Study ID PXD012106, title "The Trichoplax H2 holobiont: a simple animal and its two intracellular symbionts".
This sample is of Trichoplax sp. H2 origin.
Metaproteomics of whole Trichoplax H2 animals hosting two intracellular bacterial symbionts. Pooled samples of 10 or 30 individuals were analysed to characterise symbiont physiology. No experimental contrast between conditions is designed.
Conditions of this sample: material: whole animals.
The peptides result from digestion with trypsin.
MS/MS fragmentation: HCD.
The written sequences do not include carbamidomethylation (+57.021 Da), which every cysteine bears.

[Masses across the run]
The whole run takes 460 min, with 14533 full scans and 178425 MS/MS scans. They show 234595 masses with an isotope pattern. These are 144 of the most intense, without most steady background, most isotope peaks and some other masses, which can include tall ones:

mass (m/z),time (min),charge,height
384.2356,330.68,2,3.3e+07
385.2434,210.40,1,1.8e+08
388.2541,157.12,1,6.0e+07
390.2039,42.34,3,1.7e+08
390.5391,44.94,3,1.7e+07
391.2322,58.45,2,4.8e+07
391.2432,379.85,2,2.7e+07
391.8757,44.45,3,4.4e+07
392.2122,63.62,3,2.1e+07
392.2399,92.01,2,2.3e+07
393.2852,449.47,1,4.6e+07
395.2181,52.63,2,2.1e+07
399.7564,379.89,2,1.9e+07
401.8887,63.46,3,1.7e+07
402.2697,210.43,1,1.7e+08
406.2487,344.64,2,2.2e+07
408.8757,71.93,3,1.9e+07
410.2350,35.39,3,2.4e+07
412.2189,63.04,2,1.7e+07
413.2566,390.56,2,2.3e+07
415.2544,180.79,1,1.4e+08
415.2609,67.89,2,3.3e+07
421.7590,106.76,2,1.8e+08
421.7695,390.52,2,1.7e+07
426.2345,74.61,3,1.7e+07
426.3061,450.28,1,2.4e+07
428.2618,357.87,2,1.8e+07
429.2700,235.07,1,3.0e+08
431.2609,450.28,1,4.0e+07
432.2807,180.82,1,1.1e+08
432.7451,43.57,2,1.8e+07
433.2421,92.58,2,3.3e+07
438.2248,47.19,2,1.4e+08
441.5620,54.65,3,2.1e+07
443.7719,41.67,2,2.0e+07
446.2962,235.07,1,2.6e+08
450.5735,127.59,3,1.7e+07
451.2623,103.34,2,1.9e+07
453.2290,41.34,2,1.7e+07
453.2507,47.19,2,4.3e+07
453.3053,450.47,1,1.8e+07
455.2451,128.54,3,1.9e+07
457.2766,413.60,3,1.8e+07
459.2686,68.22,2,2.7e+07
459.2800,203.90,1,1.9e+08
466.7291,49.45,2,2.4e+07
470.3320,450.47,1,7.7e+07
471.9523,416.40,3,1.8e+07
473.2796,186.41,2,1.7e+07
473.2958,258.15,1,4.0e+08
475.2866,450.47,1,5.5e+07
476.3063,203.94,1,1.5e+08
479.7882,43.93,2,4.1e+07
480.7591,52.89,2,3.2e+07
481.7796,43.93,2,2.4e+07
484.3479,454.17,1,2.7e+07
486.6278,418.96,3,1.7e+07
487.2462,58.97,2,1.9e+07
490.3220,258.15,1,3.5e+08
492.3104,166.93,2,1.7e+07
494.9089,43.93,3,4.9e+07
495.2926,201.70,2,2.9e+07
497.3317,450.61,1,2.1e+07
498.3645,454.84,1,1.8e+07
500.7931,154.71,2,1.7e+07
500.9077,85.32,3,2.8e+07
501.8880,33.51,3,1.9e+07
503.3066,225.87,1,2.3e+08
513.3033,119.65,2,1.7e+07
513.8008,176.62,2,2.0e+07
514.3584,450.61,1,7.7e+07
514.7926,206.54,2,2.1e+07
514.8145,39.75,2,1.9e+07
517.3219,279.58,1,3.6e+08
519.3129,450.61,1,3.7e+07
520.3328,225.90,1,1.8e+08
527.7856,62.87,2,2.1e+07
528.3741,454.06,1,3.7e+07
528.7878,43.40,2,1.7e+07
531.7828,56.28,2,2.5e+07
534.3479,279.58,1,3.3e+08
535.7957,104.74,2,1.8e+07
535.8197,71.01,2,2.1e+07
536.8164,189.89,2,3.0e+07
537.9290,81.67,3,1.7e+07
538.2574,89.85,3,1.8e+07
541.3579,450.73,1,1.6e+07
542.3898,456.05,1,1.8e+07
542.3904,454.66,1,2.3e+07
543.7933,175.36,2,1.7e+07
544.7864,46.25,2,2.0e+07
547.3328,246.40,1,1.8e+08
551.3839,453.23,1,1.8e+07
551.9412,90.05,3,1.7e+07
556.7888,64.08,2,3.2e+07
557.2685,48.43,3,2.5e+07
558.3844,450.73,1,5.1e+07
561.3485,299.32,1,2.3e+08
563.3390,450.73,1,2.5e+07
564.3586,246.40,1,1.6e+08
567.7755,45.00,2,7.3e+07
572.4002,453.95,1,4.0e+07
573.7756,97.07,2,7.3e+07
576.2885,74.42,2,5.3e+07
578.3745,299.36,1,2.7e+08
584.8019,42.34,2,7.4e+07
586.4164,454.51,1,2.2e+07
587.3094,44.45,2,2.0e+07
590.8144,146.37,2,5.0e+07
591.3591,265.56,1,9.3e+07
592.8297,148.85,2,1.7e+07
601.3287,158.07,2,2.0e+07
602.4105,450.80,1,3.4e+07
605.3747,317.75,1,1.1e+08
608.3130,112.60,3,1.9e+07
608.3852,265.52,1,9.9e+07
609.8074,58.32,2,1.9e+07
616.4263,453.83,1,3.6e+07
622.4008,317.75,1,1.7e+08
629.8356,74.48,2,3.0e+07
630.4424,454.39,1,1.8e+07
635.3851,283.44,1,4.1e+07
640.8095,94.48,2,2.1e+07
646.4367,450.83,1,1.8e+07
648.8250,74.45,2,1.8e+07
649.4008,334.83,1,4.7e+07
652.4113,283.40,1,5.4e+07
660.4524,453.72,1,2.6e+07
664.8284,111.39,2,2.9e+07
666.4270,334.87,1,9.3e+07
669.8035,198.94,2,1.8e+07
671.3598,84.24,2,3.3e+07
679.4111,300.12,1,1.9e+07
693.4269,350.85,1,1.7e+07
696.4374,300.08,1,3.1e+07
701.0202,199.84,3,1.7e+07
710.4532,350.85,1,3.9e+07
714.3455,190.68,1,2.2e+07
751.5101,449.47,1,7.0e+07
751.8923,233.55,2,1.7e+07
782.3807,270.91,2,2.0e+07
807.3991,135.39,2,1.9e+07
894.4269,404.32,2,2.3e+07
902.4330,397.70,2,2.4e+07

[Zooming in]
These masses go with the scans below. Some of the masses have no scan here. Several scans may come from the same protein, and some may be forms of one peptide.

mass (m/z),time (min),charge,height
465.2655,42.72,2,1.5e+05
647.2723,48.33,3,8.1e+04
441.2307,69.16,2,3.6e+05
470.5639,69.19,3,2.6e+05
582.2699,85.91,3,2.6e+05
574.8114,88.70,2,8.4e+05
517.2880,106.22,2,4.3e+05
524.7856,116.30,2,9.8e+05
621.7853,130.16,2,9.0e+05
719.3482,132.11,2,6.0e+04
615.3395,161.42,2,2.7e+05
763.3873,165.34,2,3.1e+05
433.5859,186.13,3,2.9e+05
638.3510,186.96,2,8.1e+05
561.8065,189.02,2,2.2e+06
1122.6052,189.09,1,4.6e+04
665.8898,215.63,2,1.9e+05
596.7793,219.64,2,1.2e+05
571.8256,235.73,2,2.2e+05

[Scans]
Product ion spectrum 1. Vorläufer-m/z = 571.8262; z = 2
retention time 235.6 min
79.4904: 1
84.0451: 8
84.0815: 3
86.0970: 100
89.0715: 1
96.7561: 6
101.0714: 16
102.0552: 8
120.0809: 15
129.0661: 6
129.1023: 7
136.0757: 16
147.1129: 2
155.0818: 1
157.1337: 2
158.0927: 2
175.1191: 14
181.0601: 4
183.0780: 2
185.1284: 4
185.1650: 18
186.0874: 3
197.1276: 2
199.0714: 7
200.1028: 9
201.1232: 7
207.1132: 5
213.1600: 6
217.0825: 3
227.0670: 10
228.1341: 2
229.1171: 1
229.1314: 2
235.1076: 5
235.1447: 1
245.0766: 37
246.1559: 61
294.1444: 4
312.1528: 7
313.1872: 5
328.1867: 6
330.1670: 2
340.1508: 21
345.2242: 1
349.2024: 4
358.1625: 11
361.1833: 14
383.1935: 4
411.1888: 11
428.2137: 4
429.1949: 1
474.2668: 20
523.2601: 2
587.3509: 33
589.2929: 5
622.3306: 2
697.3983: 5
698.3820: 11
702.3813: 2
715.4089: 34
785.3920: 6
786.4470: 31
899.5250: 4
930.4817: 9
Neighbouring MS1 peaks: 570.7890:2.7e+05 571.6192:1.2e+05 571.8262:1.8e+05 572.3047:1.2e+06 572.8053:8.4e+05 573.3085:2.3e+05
Peak labels:
m/z 175.1191: y1 +R
m/z 345.2242: y3 +GI
m/z 474.2668: y4 +E
m/z 589.2929: y5 +D
m/z 702.3813: y6 +L
m/z 930.4817: y8 +DL
m/z 213.1600: b2 +LV
m/z 328.1867: b3 +D
m/z 158.0927: y1-NH3
m/z 185.1650: a2
m/z 84.0451: Imm-E-H2O
m/z 86.0970: Imm-L/I
m/z 102.0552: Imm-E
ID: LVDLLDEGIR 99%
Source protein: Arginine--tRNA ligase, cytoplasmic (TRIADDRAFT_56467, B3RY80, Trichoplax adhaerens)
Probably mixed in: EDLAQLLDAR (2+), giving b2 245.0766, y2 246.1559, b3 358.1625, y3 361.1833, b4 429.1949, y5 587.3509, y6 715.4089, y7 786.4470, y8 899.5250

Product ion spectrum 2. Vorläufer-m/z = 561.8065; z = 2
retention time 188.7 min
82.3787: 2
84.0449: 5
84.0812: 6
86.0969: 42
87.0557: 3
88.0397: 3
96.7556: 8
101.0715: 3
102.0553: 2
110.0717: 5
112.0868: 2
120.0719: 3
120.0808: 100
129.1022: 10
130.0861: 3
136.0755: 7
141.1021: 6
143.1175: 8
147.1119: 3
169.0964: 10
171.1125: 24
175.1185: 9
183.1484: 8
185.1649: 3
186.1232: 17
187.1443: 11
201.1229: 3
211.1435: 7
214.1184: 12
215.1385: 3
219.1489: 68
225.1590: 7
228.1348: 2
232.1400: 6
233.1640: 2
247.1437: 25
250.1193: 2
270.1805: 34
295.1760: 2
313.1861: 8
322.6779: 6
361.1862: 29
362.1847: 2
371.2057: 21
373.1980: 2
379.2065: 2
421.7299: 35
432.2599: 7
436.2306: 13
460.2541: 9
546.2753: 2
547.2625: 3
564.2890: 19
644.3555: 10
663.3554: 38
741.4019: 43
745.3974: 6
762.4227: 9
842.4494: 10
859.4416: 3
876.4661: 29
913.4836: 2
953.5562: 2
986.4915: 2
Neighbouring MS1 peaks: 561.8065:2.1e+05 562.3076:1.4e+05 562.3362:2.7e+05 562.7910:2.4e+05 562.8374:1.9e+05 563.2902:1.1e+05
Peak labels:
m/z 175.1185: y1 +R
m/z 232.1400: y2 +G
m/z 379.2065: y3 +F
m/z 436.2306: y4 +G
m/z 564.2890: y5 +Q
m/z 663.3554: y6 +V
m/z 762.4227: y7 +V
m/z 876.4661: y8 +N
m/z 247.1437: b2 +FV
m/z 361.1862: b3 +N
m/z 460.2541: b4 +V
m/z 362.1847: y3-NH3
m/z 547.2625: y5-NH3
m/z 745.3974: y7-NH3
m/z 373.1980: y7-NH3²⁺
m/z 859.4416: y8-NH3
m/z 219.1489: a2
m/z 432.2599: a4
m/z 186.1232: internal VN-CO
m/z 214.1184: internal VN
m/z 228.1348: internal VQ
m/z 313.1861: internal VNV
m/z 84.0449: Imm-Q-NH3
m/z 87.0557: Imm-N
m/z 101.0715: Imm-Q
m/z 112.0868: Imm-R-NH3
m/z 120.0808: Imm-F
ID: FVNVVQGFGR 99%
Source protein: Ubiquitin-like domain-containing protein (TRIADDRAFT_63138, B3S7G8, Trichoplax adhaerens)

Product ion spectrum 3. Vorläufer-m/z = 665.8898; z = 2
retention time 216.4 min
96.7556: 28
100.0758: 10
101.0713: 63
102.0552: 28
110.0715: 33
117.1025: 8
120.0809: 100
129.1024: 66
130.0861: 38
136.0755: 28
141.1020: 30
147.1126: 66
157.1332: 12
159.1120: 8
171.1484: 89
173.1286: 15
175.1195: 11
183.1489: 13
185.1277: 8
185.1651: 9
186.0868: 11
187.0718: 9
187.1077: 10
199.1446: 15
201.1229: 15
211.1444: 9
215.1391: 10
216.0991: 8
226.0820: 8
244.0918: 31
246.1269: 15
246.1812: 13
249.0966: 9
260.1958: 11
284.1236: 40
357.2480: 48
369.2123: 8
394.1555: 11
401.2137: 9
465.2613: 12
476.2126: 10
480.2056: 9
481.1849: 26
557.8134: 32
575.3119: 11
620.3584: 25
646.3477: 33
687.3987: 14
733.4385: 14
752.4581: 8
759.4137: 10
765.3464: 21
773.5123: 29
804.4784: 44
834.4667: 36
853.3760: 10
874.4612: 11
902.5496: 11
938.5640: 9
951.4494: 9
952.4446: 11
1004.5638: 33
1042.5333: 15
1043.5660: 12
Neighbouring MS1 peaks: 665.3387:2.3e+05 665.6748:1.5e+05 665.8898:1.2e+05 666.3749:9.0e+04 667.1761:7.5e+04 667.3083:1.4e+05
Peak labels:
m/z 147.1126: y1 +K
m/z 246.1812: y2 +V
m/z 687.3987: y6
m/z 834.4667: y7 +F
m/z 1004.5638: y9 +GI
m/z 199.1446: b2 +VV
m/z 129.1024: y1-H2O
m/z 130.0861: y1-NH3
m/z 557.8134: y10-H2O²⁺
m/z 171.1484: a2
m/z 476.2126: internal FEQA
m/z 101.0713: Imm-Q
m/z 102.0552: Imm-E
m/z 120.0809: Imm-F
ID: VVQGIFEQAIVK 99%
Source protein: Arginine--tRNA ligase, cytoplasmic (TRIADDRAFT_56467, B3RY80, Trichoplax adhaerens)

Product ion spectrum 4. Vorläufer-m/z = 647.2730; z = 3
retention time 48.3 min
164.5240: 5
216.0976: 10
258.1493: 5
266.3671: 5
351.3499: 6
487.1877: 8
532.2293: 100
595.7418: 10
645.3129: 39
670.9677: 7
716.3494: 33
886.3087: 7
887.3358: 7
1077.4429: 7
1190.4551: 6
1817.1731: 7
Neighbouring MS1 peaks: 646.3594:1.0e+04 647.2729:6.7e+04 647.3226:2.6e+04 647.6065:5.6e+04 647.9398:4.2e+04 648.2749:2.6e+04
Peak labels: none
ID: unassigned

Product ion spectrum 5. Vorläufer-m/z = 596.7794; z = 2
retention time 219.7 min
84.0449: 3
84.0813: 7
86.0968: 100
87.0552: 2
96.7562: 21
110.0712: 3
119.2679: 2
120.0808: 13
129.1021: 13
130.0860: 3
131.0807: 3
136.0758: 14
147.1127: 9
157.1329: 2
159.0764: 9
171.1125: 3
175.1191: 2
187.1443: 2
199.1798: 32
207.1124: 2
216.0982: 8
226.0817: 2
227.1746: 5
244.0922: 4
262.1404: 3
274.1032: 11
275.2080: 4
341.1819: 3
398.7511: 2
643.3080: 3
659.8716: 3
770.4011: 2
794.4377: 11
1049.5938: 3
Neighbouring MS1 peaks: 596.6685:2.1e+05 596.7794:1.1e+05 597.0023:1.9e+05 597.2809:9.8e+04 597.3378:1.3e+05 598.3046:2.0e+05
Peak labels:
m/z 147.1127: y1 +K
m/z 262.1404: y2 +D
m/z 643.3080: y5 +FSF
m/z 159.0764: b2 +TG
m/z 274.1032: b3 +D
m/z 129.1021: y1-H2O
m/z 130.0860: y1-NH3
m/z 131.0807: a2
m/z 84.0813: Imm-K-NH3
m/z 86.0968: Imm-L/I
m/z 120.0808: Imm-F
m/z 136.0758: Imm-Y
ID: TGDYIFSFDK 99%
Source protein: Arginine--tRNA ligase, cytoplasmic (TRIADDRAFT_56467, B3RY80, Trichoplax adhaerens)

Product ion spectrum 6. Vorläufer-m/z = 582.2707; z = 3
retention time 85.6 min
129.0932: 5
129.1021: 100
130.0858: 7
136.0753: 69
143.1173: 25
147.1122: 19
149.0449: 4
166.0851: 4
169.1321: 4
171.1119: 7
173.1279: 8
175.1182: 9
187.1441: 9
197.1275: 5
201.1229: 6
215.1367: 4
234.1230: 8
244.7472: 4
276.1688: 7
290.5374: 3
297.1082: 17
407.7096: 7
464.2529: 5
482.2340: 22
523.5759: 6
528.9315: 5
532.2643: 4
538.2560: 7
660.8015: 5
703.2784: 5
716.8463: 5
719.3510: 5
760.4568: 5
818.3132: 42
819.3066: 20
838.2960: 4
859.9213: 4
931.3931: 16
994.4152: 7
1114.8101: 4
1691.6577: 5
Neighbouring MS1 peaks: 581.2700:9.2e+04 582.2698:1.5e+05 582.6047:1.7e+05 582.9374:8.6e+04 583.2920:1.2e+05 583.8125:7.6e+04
Peak labels: none
ID: not identified

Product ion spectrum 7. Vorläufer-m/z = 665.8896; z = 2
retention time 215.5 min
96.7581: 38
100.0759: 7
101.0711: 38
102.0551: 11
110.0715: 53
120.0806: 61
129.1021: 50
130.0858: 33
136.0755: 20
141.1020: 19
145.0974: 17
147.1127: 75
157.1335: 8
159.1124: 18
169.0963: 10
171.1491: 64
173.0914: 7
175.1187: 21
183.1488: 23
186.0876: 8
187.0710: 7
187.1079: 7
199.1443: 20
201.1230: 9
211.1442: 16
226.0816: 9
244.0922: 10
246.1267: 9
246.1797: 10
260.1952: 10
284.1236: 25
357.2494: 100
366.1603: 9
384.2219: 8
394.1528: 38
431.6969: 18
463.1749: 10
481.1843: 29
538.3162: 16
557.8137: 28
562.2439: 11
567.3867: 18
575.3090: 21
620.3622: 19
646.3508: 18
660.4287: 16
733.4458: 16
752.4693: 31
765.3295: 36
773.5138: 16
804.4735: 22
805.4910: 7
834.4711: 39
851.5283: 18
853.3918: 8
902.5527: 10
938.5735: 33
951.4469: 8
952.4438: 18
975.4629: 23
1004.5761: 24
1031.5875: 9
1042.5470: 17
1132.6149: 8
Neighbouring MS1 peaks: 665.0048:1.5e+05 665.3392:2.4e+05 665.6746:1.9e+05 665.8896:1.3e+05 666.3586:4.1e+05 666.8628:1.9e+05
Same precursor as scan 3. The peaks in common include that scan's b2, y1, y2, y7 and y9.
Peak labels:
m/z 147.1127: y1 +K
m/z 246.1797: y2 +V
m/z 834.4711: y7
m/z 1004.5761: y9 +GI
m/z 199.1443: b2 +VV
m/z 384.2219: b4 +QG
m/z 129.1021: y1-H2O
m/z 130.0858: y1-NH3
m/z 557.8137: y10-H2O²⁺
m/z 171.1491: a2
m/z 101.0711: Imm-Q
m/z 102.0551: Imm-E
m/z 120.0806: Imm-F
ID: VVQGIFEQAIVK 99%
Source protein: Arginine--tRNA ligase, cytoplasmic (TRIADDRAFT_56467, B3RY80, Trichoplax adhaerens)

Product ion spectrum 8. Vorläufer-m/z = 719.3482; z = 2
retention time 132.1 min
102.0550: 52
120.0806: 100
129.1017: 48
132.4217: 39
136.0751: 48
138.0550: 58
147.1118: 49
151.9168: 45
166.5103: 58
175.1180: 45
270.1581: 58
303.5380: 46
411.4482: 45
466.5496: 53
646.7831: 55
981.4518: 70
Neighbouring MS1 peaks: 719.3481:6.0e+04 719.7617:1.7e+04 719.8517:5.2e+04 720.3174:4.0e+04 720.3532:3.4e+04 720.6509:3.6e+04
Peak labels: none
ID: unknown

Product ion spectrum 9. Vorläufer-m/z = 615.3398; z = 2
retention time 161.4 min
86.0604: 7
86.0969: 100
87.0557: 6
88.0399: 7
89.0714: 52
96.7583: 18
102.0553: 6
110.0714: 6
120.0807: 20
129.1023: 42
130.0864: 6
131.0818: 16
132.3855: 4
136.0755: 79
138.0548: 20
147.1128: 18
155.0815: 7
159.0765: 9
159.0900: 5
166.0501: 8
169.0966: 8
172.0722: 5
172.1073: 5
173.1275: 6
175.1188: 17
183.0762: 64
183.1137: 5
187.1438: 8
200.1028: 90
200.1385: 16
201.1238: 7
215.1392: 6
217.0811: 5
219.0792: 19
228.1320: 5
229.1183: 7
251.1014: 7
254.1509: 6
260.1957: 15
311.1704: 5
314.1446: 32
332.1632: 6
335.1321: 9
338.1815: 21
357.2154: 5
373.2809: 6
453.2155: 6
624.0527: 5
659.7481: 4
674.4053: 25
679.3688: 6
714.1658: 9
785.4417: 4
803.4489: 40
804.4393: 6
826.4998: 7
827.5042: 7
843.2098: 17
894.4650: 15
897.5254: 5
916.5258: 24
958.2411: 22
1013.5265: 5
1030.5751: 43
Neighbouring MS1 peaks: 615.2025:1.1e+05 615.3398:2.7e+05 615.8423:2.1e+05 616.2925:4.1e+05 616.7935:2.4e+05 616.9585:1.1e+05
Peak labels:
m/z 147.1128: y1 +K
m/z 260.1957: y2 +L
m/z 373.2809: y3 +L
m/z 674.4053: y6 +ATE
m/z 803.4489: y7 +E
m/z 916.5258: y8 +L
m/z 1030.5751: y9 +N
m/z 200.1028: b2 +AQ
m/z 314.1446: b3 +N
m/z 129.1023: y1-H2O
m/z 130.0864: y1-NH3
m/z 785.4417: y7-H2O
m/z 183.0762: b2-NH3
m/z 172.1073: a2
m/z 200.1385: internal NL-CO
m/z 228.1320: internal NL
m/z 86.0969: Imm-L/I
m/z 87.0557: Imm-N
m/z 102.0553: Imm-E
ID: AQNLEATELLK 99%
Source protein: Uncharacterized protein (TRIADDRAFT_55535, B3RV58, Trichoplax adhaerens)

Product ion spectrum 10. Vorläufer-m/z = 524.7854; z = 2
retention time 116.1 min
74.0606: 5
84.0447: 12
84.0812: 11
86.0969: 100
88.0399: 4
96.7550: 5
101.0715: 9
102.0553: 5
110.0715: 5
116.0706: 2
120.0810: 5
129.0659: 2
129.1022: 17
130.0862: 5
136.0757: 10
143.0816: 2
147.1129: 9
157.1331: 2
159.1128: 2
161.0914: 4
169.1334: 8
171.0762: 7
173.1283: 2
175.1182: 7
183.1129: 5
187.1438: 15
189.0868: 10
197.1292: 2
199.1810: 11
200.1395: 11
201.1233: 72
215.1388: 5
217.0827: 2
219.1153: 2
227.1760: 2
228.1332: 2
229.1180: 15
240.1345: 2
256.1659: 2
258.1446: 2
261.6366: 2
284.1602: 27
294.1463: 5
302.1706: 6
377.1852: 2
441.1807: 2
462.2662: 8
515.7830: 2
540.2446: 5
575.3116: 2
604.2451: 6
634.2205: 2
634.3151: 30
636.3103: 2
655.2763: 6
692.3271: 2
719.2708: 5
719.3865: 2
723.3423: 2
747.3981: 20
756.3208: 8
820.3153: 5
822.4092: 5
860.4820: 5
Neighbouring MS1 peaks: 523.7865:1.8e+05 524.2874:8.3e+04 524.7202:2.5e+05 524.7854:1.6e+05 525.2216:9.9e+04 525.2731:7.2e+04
Peak labels:
m/z 175.1182: y1 +R
m/z 462.2662: y4 +SIS
m/z 634.3151: y6 +GD
m/z 747.3981: y7 +I
m/z 860.4820: y8 +I
m/z 189.0868: b2 +ST
m/z 302.1706: b3 +I
m/z 171.0762: b2-H2O
m/z 284.1602: b3-H2O
m/z 161.0914: a2
m/z 515.7830: prec-H2O²⁺
m/z 173.1283: internal SI-CO
m/z 183.1129: internal SI-H2O
m/z 187.1438: internal TI-CO
m/z 197.1292: internal TI-H2O
m/z 199.1810: internal II-CO
m/z 201.1233: internal SI
m/z 215.1388: internal TI
m/z 227.1760: internal II
m/z 74.0606: Imm-T
m/z 86.0969: Imm-L/I
m/z 88.0399: Imm-D
ID: STIIGDSISR 99%
Source protein: Arginine--tRNA ligase, cytoplasmic (TRIADDRAFT_56467, B3RY80, Trichoplax adhaerens)
Probably mixed in: DLTDYM[+15.9949]M[+15.9949]K (2+), giving y1 147.1129, b2 229.1180, y2 294.1463, y3 441.1807, y4 604.2451, y5 719.2708, y6 820.3153

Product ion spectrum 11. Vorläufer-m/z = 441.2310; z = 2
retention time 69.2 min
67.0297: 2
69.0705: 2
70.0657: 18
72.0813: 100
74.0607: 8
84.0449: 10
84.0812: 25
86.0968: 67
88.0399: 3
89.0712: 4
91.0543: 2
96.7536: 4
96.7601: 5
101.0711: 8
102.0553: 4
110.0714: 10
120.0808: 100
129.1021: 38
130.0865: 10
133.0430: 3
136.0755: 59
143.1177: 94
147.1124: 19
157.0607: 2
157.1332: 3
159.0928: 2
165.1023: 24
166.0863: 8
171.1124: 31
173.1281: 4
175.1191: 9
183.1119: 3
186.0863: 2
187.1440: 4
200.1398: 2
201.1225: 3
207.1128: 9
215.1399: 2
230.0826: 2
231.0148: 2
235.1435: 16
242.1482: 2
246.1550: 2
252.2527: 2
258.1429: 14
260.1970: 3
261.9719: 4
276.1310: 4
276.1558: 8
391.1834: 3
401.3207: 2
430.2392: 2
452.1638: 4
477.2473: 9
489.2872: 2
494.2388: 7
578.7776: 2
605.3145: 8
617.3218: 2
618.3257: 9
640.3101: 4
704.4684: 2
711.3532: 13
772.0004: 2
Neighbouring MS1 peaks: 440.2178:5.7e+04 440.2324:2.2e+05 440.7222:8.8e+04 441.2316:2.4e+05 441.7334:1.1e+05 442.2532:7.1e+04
Peak labels:
m/z 147.1124: y1 +K
m/z 260.1970: y2 +I
m/z 477.2473: y4 +GC
m/z 640.3101: y5 +Y
m/z 711.3532: y6 +A
m/z 171.1124: b2 +AV
m/z 242.1482: b3 +A
m/z 129.1021: y1-H2O
m/z 130.0865: y1-NH3
m/z 143.1177: a2
m/z 72.0813: Imm-V
m/z 84.0812: Imm-K-NH3
m/z 86.0968: Imm-L/I
m/z 133.0430: Imm-C(cam)
m/z 136.0755: Imm-Y
ID: AVAYGCIK 98%
Source protein: Arginine--tRNA ligase, cytoplasmic (TRIADDRAFT_56467, B3RY80, Trichoplax adhaerens)

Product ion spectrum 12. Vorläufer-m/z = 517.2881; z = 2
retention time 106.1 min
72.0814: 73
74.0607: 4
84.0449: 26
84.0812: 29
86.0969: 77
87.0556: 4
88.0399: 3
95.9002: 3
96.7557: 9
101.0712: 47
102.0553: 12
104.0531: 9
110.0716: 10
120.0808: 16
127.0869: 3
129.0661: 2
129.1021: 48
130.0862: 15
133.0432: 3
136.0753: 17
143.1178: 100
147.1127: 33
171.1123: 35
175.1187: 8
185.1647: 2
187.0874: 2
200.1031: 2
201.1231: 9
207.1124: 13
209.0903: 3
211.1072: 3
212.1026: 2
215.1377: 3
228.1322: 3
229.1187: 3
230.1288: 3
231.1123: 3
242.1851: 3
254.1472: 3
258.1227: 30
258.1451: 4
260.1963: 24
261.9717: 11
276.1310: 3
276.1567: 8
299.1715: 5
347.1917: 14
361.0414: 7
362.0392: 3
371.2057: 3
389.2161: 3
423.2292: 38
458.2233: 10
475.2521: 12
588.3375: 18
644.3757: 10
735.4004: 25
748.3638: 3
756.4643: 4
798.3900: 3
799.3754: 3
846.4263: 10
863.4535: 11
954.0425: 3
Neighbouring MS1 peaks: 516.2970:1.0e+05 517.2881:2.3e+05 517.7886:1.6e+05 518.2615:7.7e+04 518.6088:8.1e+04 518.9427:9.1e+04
Peak labels:
m/z 147.1127: y1 +K
m/z 276.1567: y2 +E
m/z 347.1917: y3 +A
m/z 475.2521: y4 +Q
m/z 588.3375: y5 +I
m/z 735.4004: y6 +F
m/z 863.4535: y7 +Q
m/z 171.1123: b2 +AV
m/z 299.1715: b3 +Q
m/z 129.1021: y1-H2O
m/z 130.0862: y1-NH3
m/z 258.1451: y2-H2O
m/z 458.2233: y4-NH3
m/z 846.4263: y7-NH3
m/z 423.2292: y7-H2O²⁺
m/z 143.1178: a2
m/z 200.1031: internal QA
m/z 228.1322: internal VQ
m/z 389.2161: internal QFI
m/z 72.0814: Imm-V
m/z 84.0449: Imm-E-H2O
m/z 84.0812: Imm-K-NH3
m/z 86.0969: Imm-L/I
m/z 101.0712: Imm-Q
m/z 102.0553: Imm-E
m/z 120.0808: Imm-F
ID: AVQFIQAEK 99%
Source protein: Consortin N-terminal domain-containing protein (TRIADDRAFT_61237, B3SAF1, Trichoplax adhaerens)

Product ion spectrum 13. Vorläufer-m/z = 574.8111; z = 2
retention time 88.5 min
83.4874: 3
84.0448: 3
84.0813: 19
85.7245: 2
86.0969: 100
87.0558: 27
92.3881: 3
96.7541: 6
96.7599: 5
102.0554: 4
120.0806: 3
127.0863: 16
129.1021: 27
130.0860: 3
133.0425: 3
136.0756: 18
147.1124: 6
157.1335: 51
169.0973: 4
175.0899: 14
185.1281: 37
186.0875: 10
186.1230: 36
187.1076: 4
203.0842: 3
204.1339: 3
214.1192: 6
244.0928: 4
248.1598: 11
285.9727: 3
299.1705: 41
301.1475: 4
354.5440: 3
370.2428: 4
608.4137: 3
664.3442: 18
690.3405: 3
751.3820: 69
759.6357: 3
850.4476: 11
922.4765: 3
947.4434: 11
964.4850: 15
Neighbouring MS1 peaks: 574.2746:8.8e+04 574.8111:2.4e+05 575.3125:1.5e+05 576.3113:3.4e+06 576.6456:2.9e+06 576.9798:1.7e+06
Peak labels:
m/z 147.1124: y1 +K
m/z 248.1598: y2 +T
m/z 664.3442: y6
m/z 751.3820: y7 +S
m/z 850.4476: y8 +V
m/z 964.4850: y9 +N
m/z 185.1281: b2 +LA
m/z 299.1705: b3 +N
m/z 129.1021: y1-H2O
m/z 130.0860: y1-NH3
m/z 157.1335: a2
m/z 169.0973: internal VS-H2O
m/z 186.0875: internal AN
m/z 186.1230: internal NV-CO
m/z 187.1076: internal VS
m/z 214.1192: internal NV
m/z 301.1475: internal NVS
m/z 84.0448: Imm-E-H2O
m/z 84.0813: Imm-K-NH3
m/z 86.0969: Imm-L/I
m/z 87.0558: Imm-N
m/z 102.0554: Imm-E
ID: LANVSSSELTK 99%
Source protein: Arginine--tRNA ligase, cytoplasmic (TRIADDRAFT_56467, B3RY80, Trichoplax adhaerens)

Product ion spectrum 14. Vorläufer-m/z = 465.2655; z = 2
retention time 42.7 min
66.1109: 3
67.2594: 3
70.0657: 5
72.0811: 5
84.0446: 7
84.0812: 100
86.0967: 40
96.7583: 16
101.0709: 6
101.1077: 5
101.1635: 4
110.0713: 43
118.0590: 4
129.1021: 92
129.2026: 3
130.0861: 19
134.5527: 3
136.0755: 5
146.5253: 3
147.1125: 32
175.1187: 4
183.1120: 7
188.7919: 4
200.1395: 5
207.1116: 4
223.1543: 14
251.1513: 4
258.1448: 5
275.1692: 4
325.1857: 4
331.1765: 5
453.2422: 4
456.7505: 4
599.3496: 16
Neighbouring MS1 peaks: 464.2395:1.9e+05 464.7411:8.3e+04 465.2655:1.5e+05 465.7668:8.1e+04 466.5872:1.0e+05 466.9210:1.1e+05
Peak labels:
m/z 147.1125: y1 +K
m/z 275.1692: y2 +Q
m/z 599.3496: y5 +PNI
m/z 200.1395: b2 +KA
m/z 331.1765: b3 +M
m/z 129.1021: y1-H2O
m/z 130.0861: y1-NH3
m/z 258.1448: y2-NH3
m/z 183.1120: b2-NH3
m/z 101.1077: a1
m/z 456.7505: prec-NH3²⁺
m/z 325.1857: internal PNI
m/z 453.2422: internal PNIQ
m/z 70.0657: Imm-P
m/z 84.0446: Imm-Q-NH3
m/z 84.0812: Imm-K-NH3
m/z 86.0967: Imm-L/I
m/z 101.0709: Imm-Q
ID: KAMPNIQK 95%
Source protein: Arginine--tRNA ligase, cytoplasmic (TRIADDRAFT_56467, B3RY80, Trichoplax adhaerens)

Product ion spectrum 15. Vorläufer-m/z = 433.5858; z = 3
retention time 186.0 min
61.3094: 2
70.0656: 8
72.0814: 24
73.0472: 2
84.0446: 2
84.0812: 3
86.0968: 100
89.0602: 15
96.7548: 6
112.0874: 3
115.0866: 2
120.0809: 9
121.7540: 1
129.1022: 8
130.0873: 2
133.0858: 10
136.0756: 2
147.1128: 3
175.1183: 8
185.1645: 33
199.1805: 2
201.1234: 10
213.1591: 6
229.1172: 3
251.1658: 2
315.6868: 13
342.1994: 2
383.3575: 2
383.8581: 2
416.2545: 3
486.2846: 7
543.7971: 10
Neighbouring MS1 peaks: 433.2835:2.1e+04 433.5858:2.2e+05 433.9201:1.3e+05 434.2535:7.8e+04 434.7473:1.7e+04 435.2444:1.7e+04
Peak labels:
m/z 175.1183: y1 +R
m/z 251.1658: y4²⁺ +GIR
m/z 315.6868: y5²⁺ +E
m/z 486.2846: y8²⁺ +LLD
m/z 543.7971: y9²⁺ +D
m/z 213.1591: b2 +LV
m/z 185.1645: a2
m/z 201.1234: internal DL-CO
m/z 229.1172: internal DL
m/z 342.1994: internal DLL
m/z 72.0814: Imm-V
m/z 84.0446: Imm-E-H2O
m/z 86.0968: Imm-L/I
m/z 112.0874: Imm-R-NH3
ID: LVDLLDEGIRR 99%
Source protein: Arginine--tRNA ligase, cytoplasmic (TRIADDRAFT_56467, B3RY80, Trichoplax adhaerens)

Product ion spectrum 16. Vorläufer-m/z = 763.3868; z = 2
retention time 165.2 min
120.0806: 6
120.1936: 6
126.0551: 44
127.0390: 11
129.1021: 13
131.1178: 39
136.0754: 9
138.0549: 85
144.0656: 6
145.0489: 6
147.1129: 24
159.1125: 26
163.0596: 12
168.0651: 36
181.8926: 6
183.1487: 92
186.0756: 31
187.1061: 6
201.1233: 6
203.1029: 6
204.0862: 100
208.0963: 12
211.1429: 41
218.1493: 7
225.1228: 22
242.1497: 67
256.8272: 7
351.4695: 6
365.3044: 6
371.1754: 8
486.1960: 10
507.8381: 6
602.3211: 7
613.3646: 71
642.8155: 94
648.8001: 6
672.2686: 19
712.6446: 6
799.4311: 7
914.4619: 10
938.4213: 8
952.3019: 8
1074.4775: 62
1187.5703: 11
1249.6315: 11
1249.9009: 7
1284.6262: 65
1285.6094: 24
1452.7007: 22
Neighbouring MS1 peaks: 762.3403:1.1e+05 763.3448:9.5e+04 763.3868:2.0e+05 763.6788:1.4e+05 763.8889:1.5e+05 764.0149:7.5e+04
Peak labels:
m/z 147.1129: y1 +K
m/z 218.1493: y2 +A
m/z 613.3646: y6
m/z 799.4311: y8 +AD
m/z 914.4619: y9 +D
m/z 1074.4775: y10 +C
m/z 1187.5703: y11 +I
m/z 1284.6262: y12 +P
m/z 642.8155: y12²⁺
m/z 242.1497: b2 +LQ
m/z 129.1021: y1-H2O
m/z 201.1233: y2-NH3
m/z 225.1228: b2-NH3
m/z 371.1754: internal PIC
m/z 672.2686: internal PICDAD
ID: LQPICDADPNALAK 99%
Source protein: RNA-binding protein 26 (TRIADDRAFT_56265, B3RXN0, Trichoplax adhaerens)

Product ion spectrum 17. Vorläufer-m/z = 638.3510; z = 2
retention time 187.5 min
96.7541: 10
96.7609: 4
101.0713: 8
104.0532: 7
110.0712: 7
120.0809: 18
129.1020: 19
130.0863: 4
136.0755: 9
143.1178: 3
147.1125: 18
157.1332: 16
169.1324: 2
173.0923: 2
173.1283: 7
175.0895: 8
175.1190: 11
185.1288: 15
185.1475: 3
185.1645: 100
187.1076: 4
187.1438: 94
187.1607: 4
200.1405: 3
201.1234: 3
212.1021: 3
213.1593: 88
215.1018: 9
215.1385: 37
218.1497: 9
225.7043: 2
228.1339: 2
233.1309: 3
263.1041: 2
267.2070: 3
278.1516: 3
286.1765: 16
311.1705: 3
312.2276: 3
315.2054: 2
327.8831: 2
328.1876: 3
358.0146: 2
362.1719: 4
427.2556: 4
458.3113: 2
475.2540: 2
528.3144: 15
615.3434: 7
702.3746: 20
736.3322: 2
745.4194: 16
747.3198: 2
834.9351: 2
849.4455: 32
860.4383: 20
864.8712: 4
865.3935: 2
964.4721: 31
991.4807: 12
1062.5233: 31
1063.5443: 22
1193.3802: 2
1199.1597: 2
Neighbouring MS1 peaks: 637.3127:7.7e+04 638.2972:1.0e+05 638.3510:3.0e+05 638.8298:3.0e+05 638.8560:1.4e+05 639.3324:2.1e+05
Peak labels:
m/z 147.1125: y1 +K
m/z 218.1497: y2 +A
m/z 528.3144: y5 +PNV
m/z 615.3434: y6 +S
m/z 702.3746: y7 +S
m/z 849.4455: y8 +F
m/z 964.4721: y9 +D
m/z 1063.5443: y10 +V
m/z 213.1593: b2 +VL
m/z 312.2276: b3 +V
m/z 427.2556: b4 +D
m/z 129.1020: y1-H2O
m/z 130.0863: y1-NH3
m/z 200.1405: y2-H2O
m/z 201.1234: y2-NH3
m/z 185.1645: a2
m/z 187.1076: internal VD-CO
m/z 212.1021: internal PN
m/z 215.1018: internal VD
m/z 263.1041: internal DF
m/z 311.1705: internal PNV
m/z 328.1876: internal LVD
m/z 362.1719: internal VDF
m/z 475.2540: internal LVDF
m/z 120.0809: Imm-F
ID: VLVDFSSPNVAK 99%
Source protein: Arginine--tRNA ligase, cytoplasmic (TRIADDRAFT_56467, B3RY80, Trichoplax adhaerens)

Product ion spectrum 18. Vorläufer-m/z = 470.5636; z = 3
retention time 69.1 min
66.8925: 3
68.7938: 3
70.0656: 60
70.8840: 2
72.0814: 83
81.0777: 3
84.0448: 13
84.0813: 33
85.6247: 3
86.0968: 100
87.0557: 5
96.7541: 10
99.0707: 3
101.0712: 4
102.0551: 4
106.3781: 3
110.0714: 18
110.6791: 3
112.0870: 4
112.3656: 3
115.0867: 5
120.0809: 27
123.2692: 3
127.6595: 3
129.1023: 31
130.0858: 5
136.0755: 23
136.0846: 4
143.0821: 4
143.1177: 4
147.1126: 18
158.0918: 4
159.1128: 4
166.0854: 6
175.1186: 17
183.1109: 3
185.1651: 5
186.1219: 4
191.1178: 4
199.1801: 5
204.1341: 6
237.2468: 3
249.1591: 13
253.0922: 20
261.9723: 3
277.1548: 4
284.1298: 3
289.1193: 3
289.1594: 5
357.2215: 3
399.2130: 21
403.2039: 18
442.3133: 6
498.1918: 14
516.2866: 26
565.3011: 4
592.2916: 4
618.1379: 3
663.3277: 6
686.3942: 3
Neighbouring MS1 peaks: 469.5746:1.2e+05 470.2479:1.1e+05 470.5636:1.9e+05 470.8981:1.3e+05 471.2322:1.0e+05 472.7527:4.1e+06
Peak labels:
m/z 175.1186: y1 +R
m/z 289.1594: y2 +N
m/z 403.2039: y3 +N
m/z 516.2866: y4 +L
m/z 686.3942: y6 +AV
m/z 498.1918: b5
m/z 158.0918: y1-NH3
m/z 399.2130: y7-H2O²⁺
m/z 289.1193: b6-H2O²⁺
m/z 253.0922: internal HD
m/z 70.0656: Imm-P
m/z 72.0814: Imm-V
m/z 84.0448: Imm-E-H2O
m/z 86.0968: Imm-L/I
m/z 87.0557: Imm-N
m/z 102.0551: Imm-E
m/z 110.0714: Imm-H
m/z 112.0870: Imm-R-NH3
ID: SAHDSPEAVLNNR 98%
Source protein: RNA-binding protein 26 (TRIADDRAFT_56265, B3RXN0, Trichoplax adhaerens)

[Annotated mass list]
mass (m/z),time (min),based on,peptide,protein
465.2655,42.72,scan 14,KAMPNIQK,"Arginine--tRNA ligase, cytoplasmic (B3RY80)"
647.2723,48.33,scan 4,not assigned,-
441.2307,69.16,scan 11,AVAYGCIK,"Arginine--tRNA ligase, cytoplasmic (B3RY80)"
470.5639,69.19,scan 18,SAHDSPEAVLNNR,RNA-binding protein 26 (B3RXN0)
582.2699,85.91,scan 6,not assigned,-
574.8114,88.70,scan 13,LANVSSSELTK,"Arginine--tRNA ligase, cytoplasmic (B3RY80)"
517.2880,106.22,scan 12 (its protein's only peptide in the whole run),AVQFIQAEK,Consortin N-terminal domain-containing protein (B3SAF1) (rests on one peptide)
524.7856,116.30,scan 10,STIIGDSISR,"Arginine--tRNA ligase, cytoplasmic (B3RY80)"
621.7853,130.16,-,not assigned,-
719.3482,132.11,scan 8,not assigned,-
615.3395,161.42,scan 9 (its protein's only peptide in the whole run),AQNLEATELLK,Uncharacterized protein (B3RV58) (rests on one peptide)
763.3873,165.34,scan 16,LQPICDADPNALAK,RNA-binding protein 26 (B3RXN0)
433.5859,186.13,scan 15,LVDLLDEGIRR,"Arginine--tRNA ligase, cytoplasmic (B3RY80)"
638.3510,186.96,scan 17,VLVDFSSPNVAK,"Arginine--tRNA ligase, cytoplasmic (B3RY80)"
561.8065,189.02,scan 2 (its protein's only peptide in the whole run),FVNVVQGFGR,Ubiquitin-like domain-containing protein (B3S7G8) (rests on one peptide)
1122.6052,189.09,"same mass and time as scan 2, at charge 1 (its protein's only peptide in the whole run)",FVNVVQGFGR,Ubiquitin-like domain-containing protein (B3S7G8) (rests on one peptide)
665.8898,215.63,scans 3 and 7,VVQGIFEQAIVK,"Arginine--tRNA ligase, cytoplasmic (B3RY80)"
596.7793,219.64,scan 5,TGDYIFSFDK,"Arginine--tRNA ligase, cytoplasmic (B3RY80)"
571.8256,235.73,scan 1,LVDLLDEGIR,"Arginine--tRNA ligase, cytoplasmic (B3RY80)"

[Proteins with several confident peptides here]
- Scans 1, 3, 5, 7, 10, 11, 13, 14, 15 and 17: 9 peptides of Arginine--tRNA ligase, cytoplasmic (TRIADDRAFT_56467, B3RY80, Trichoplax adhaerens). These scans cover residues 80-99, 202-213, 222-231, 470-480, 505-512, 521-530 and 555-565 of its 668 residues.
- Scans 16 and 18: 2 peptides of RNA-binding protein 26 (TRIADDRAFT_56265, B3RXN0, Trichoplax adhaerens). These scans cover residues 55-68 and 511-523 of its 891 residues.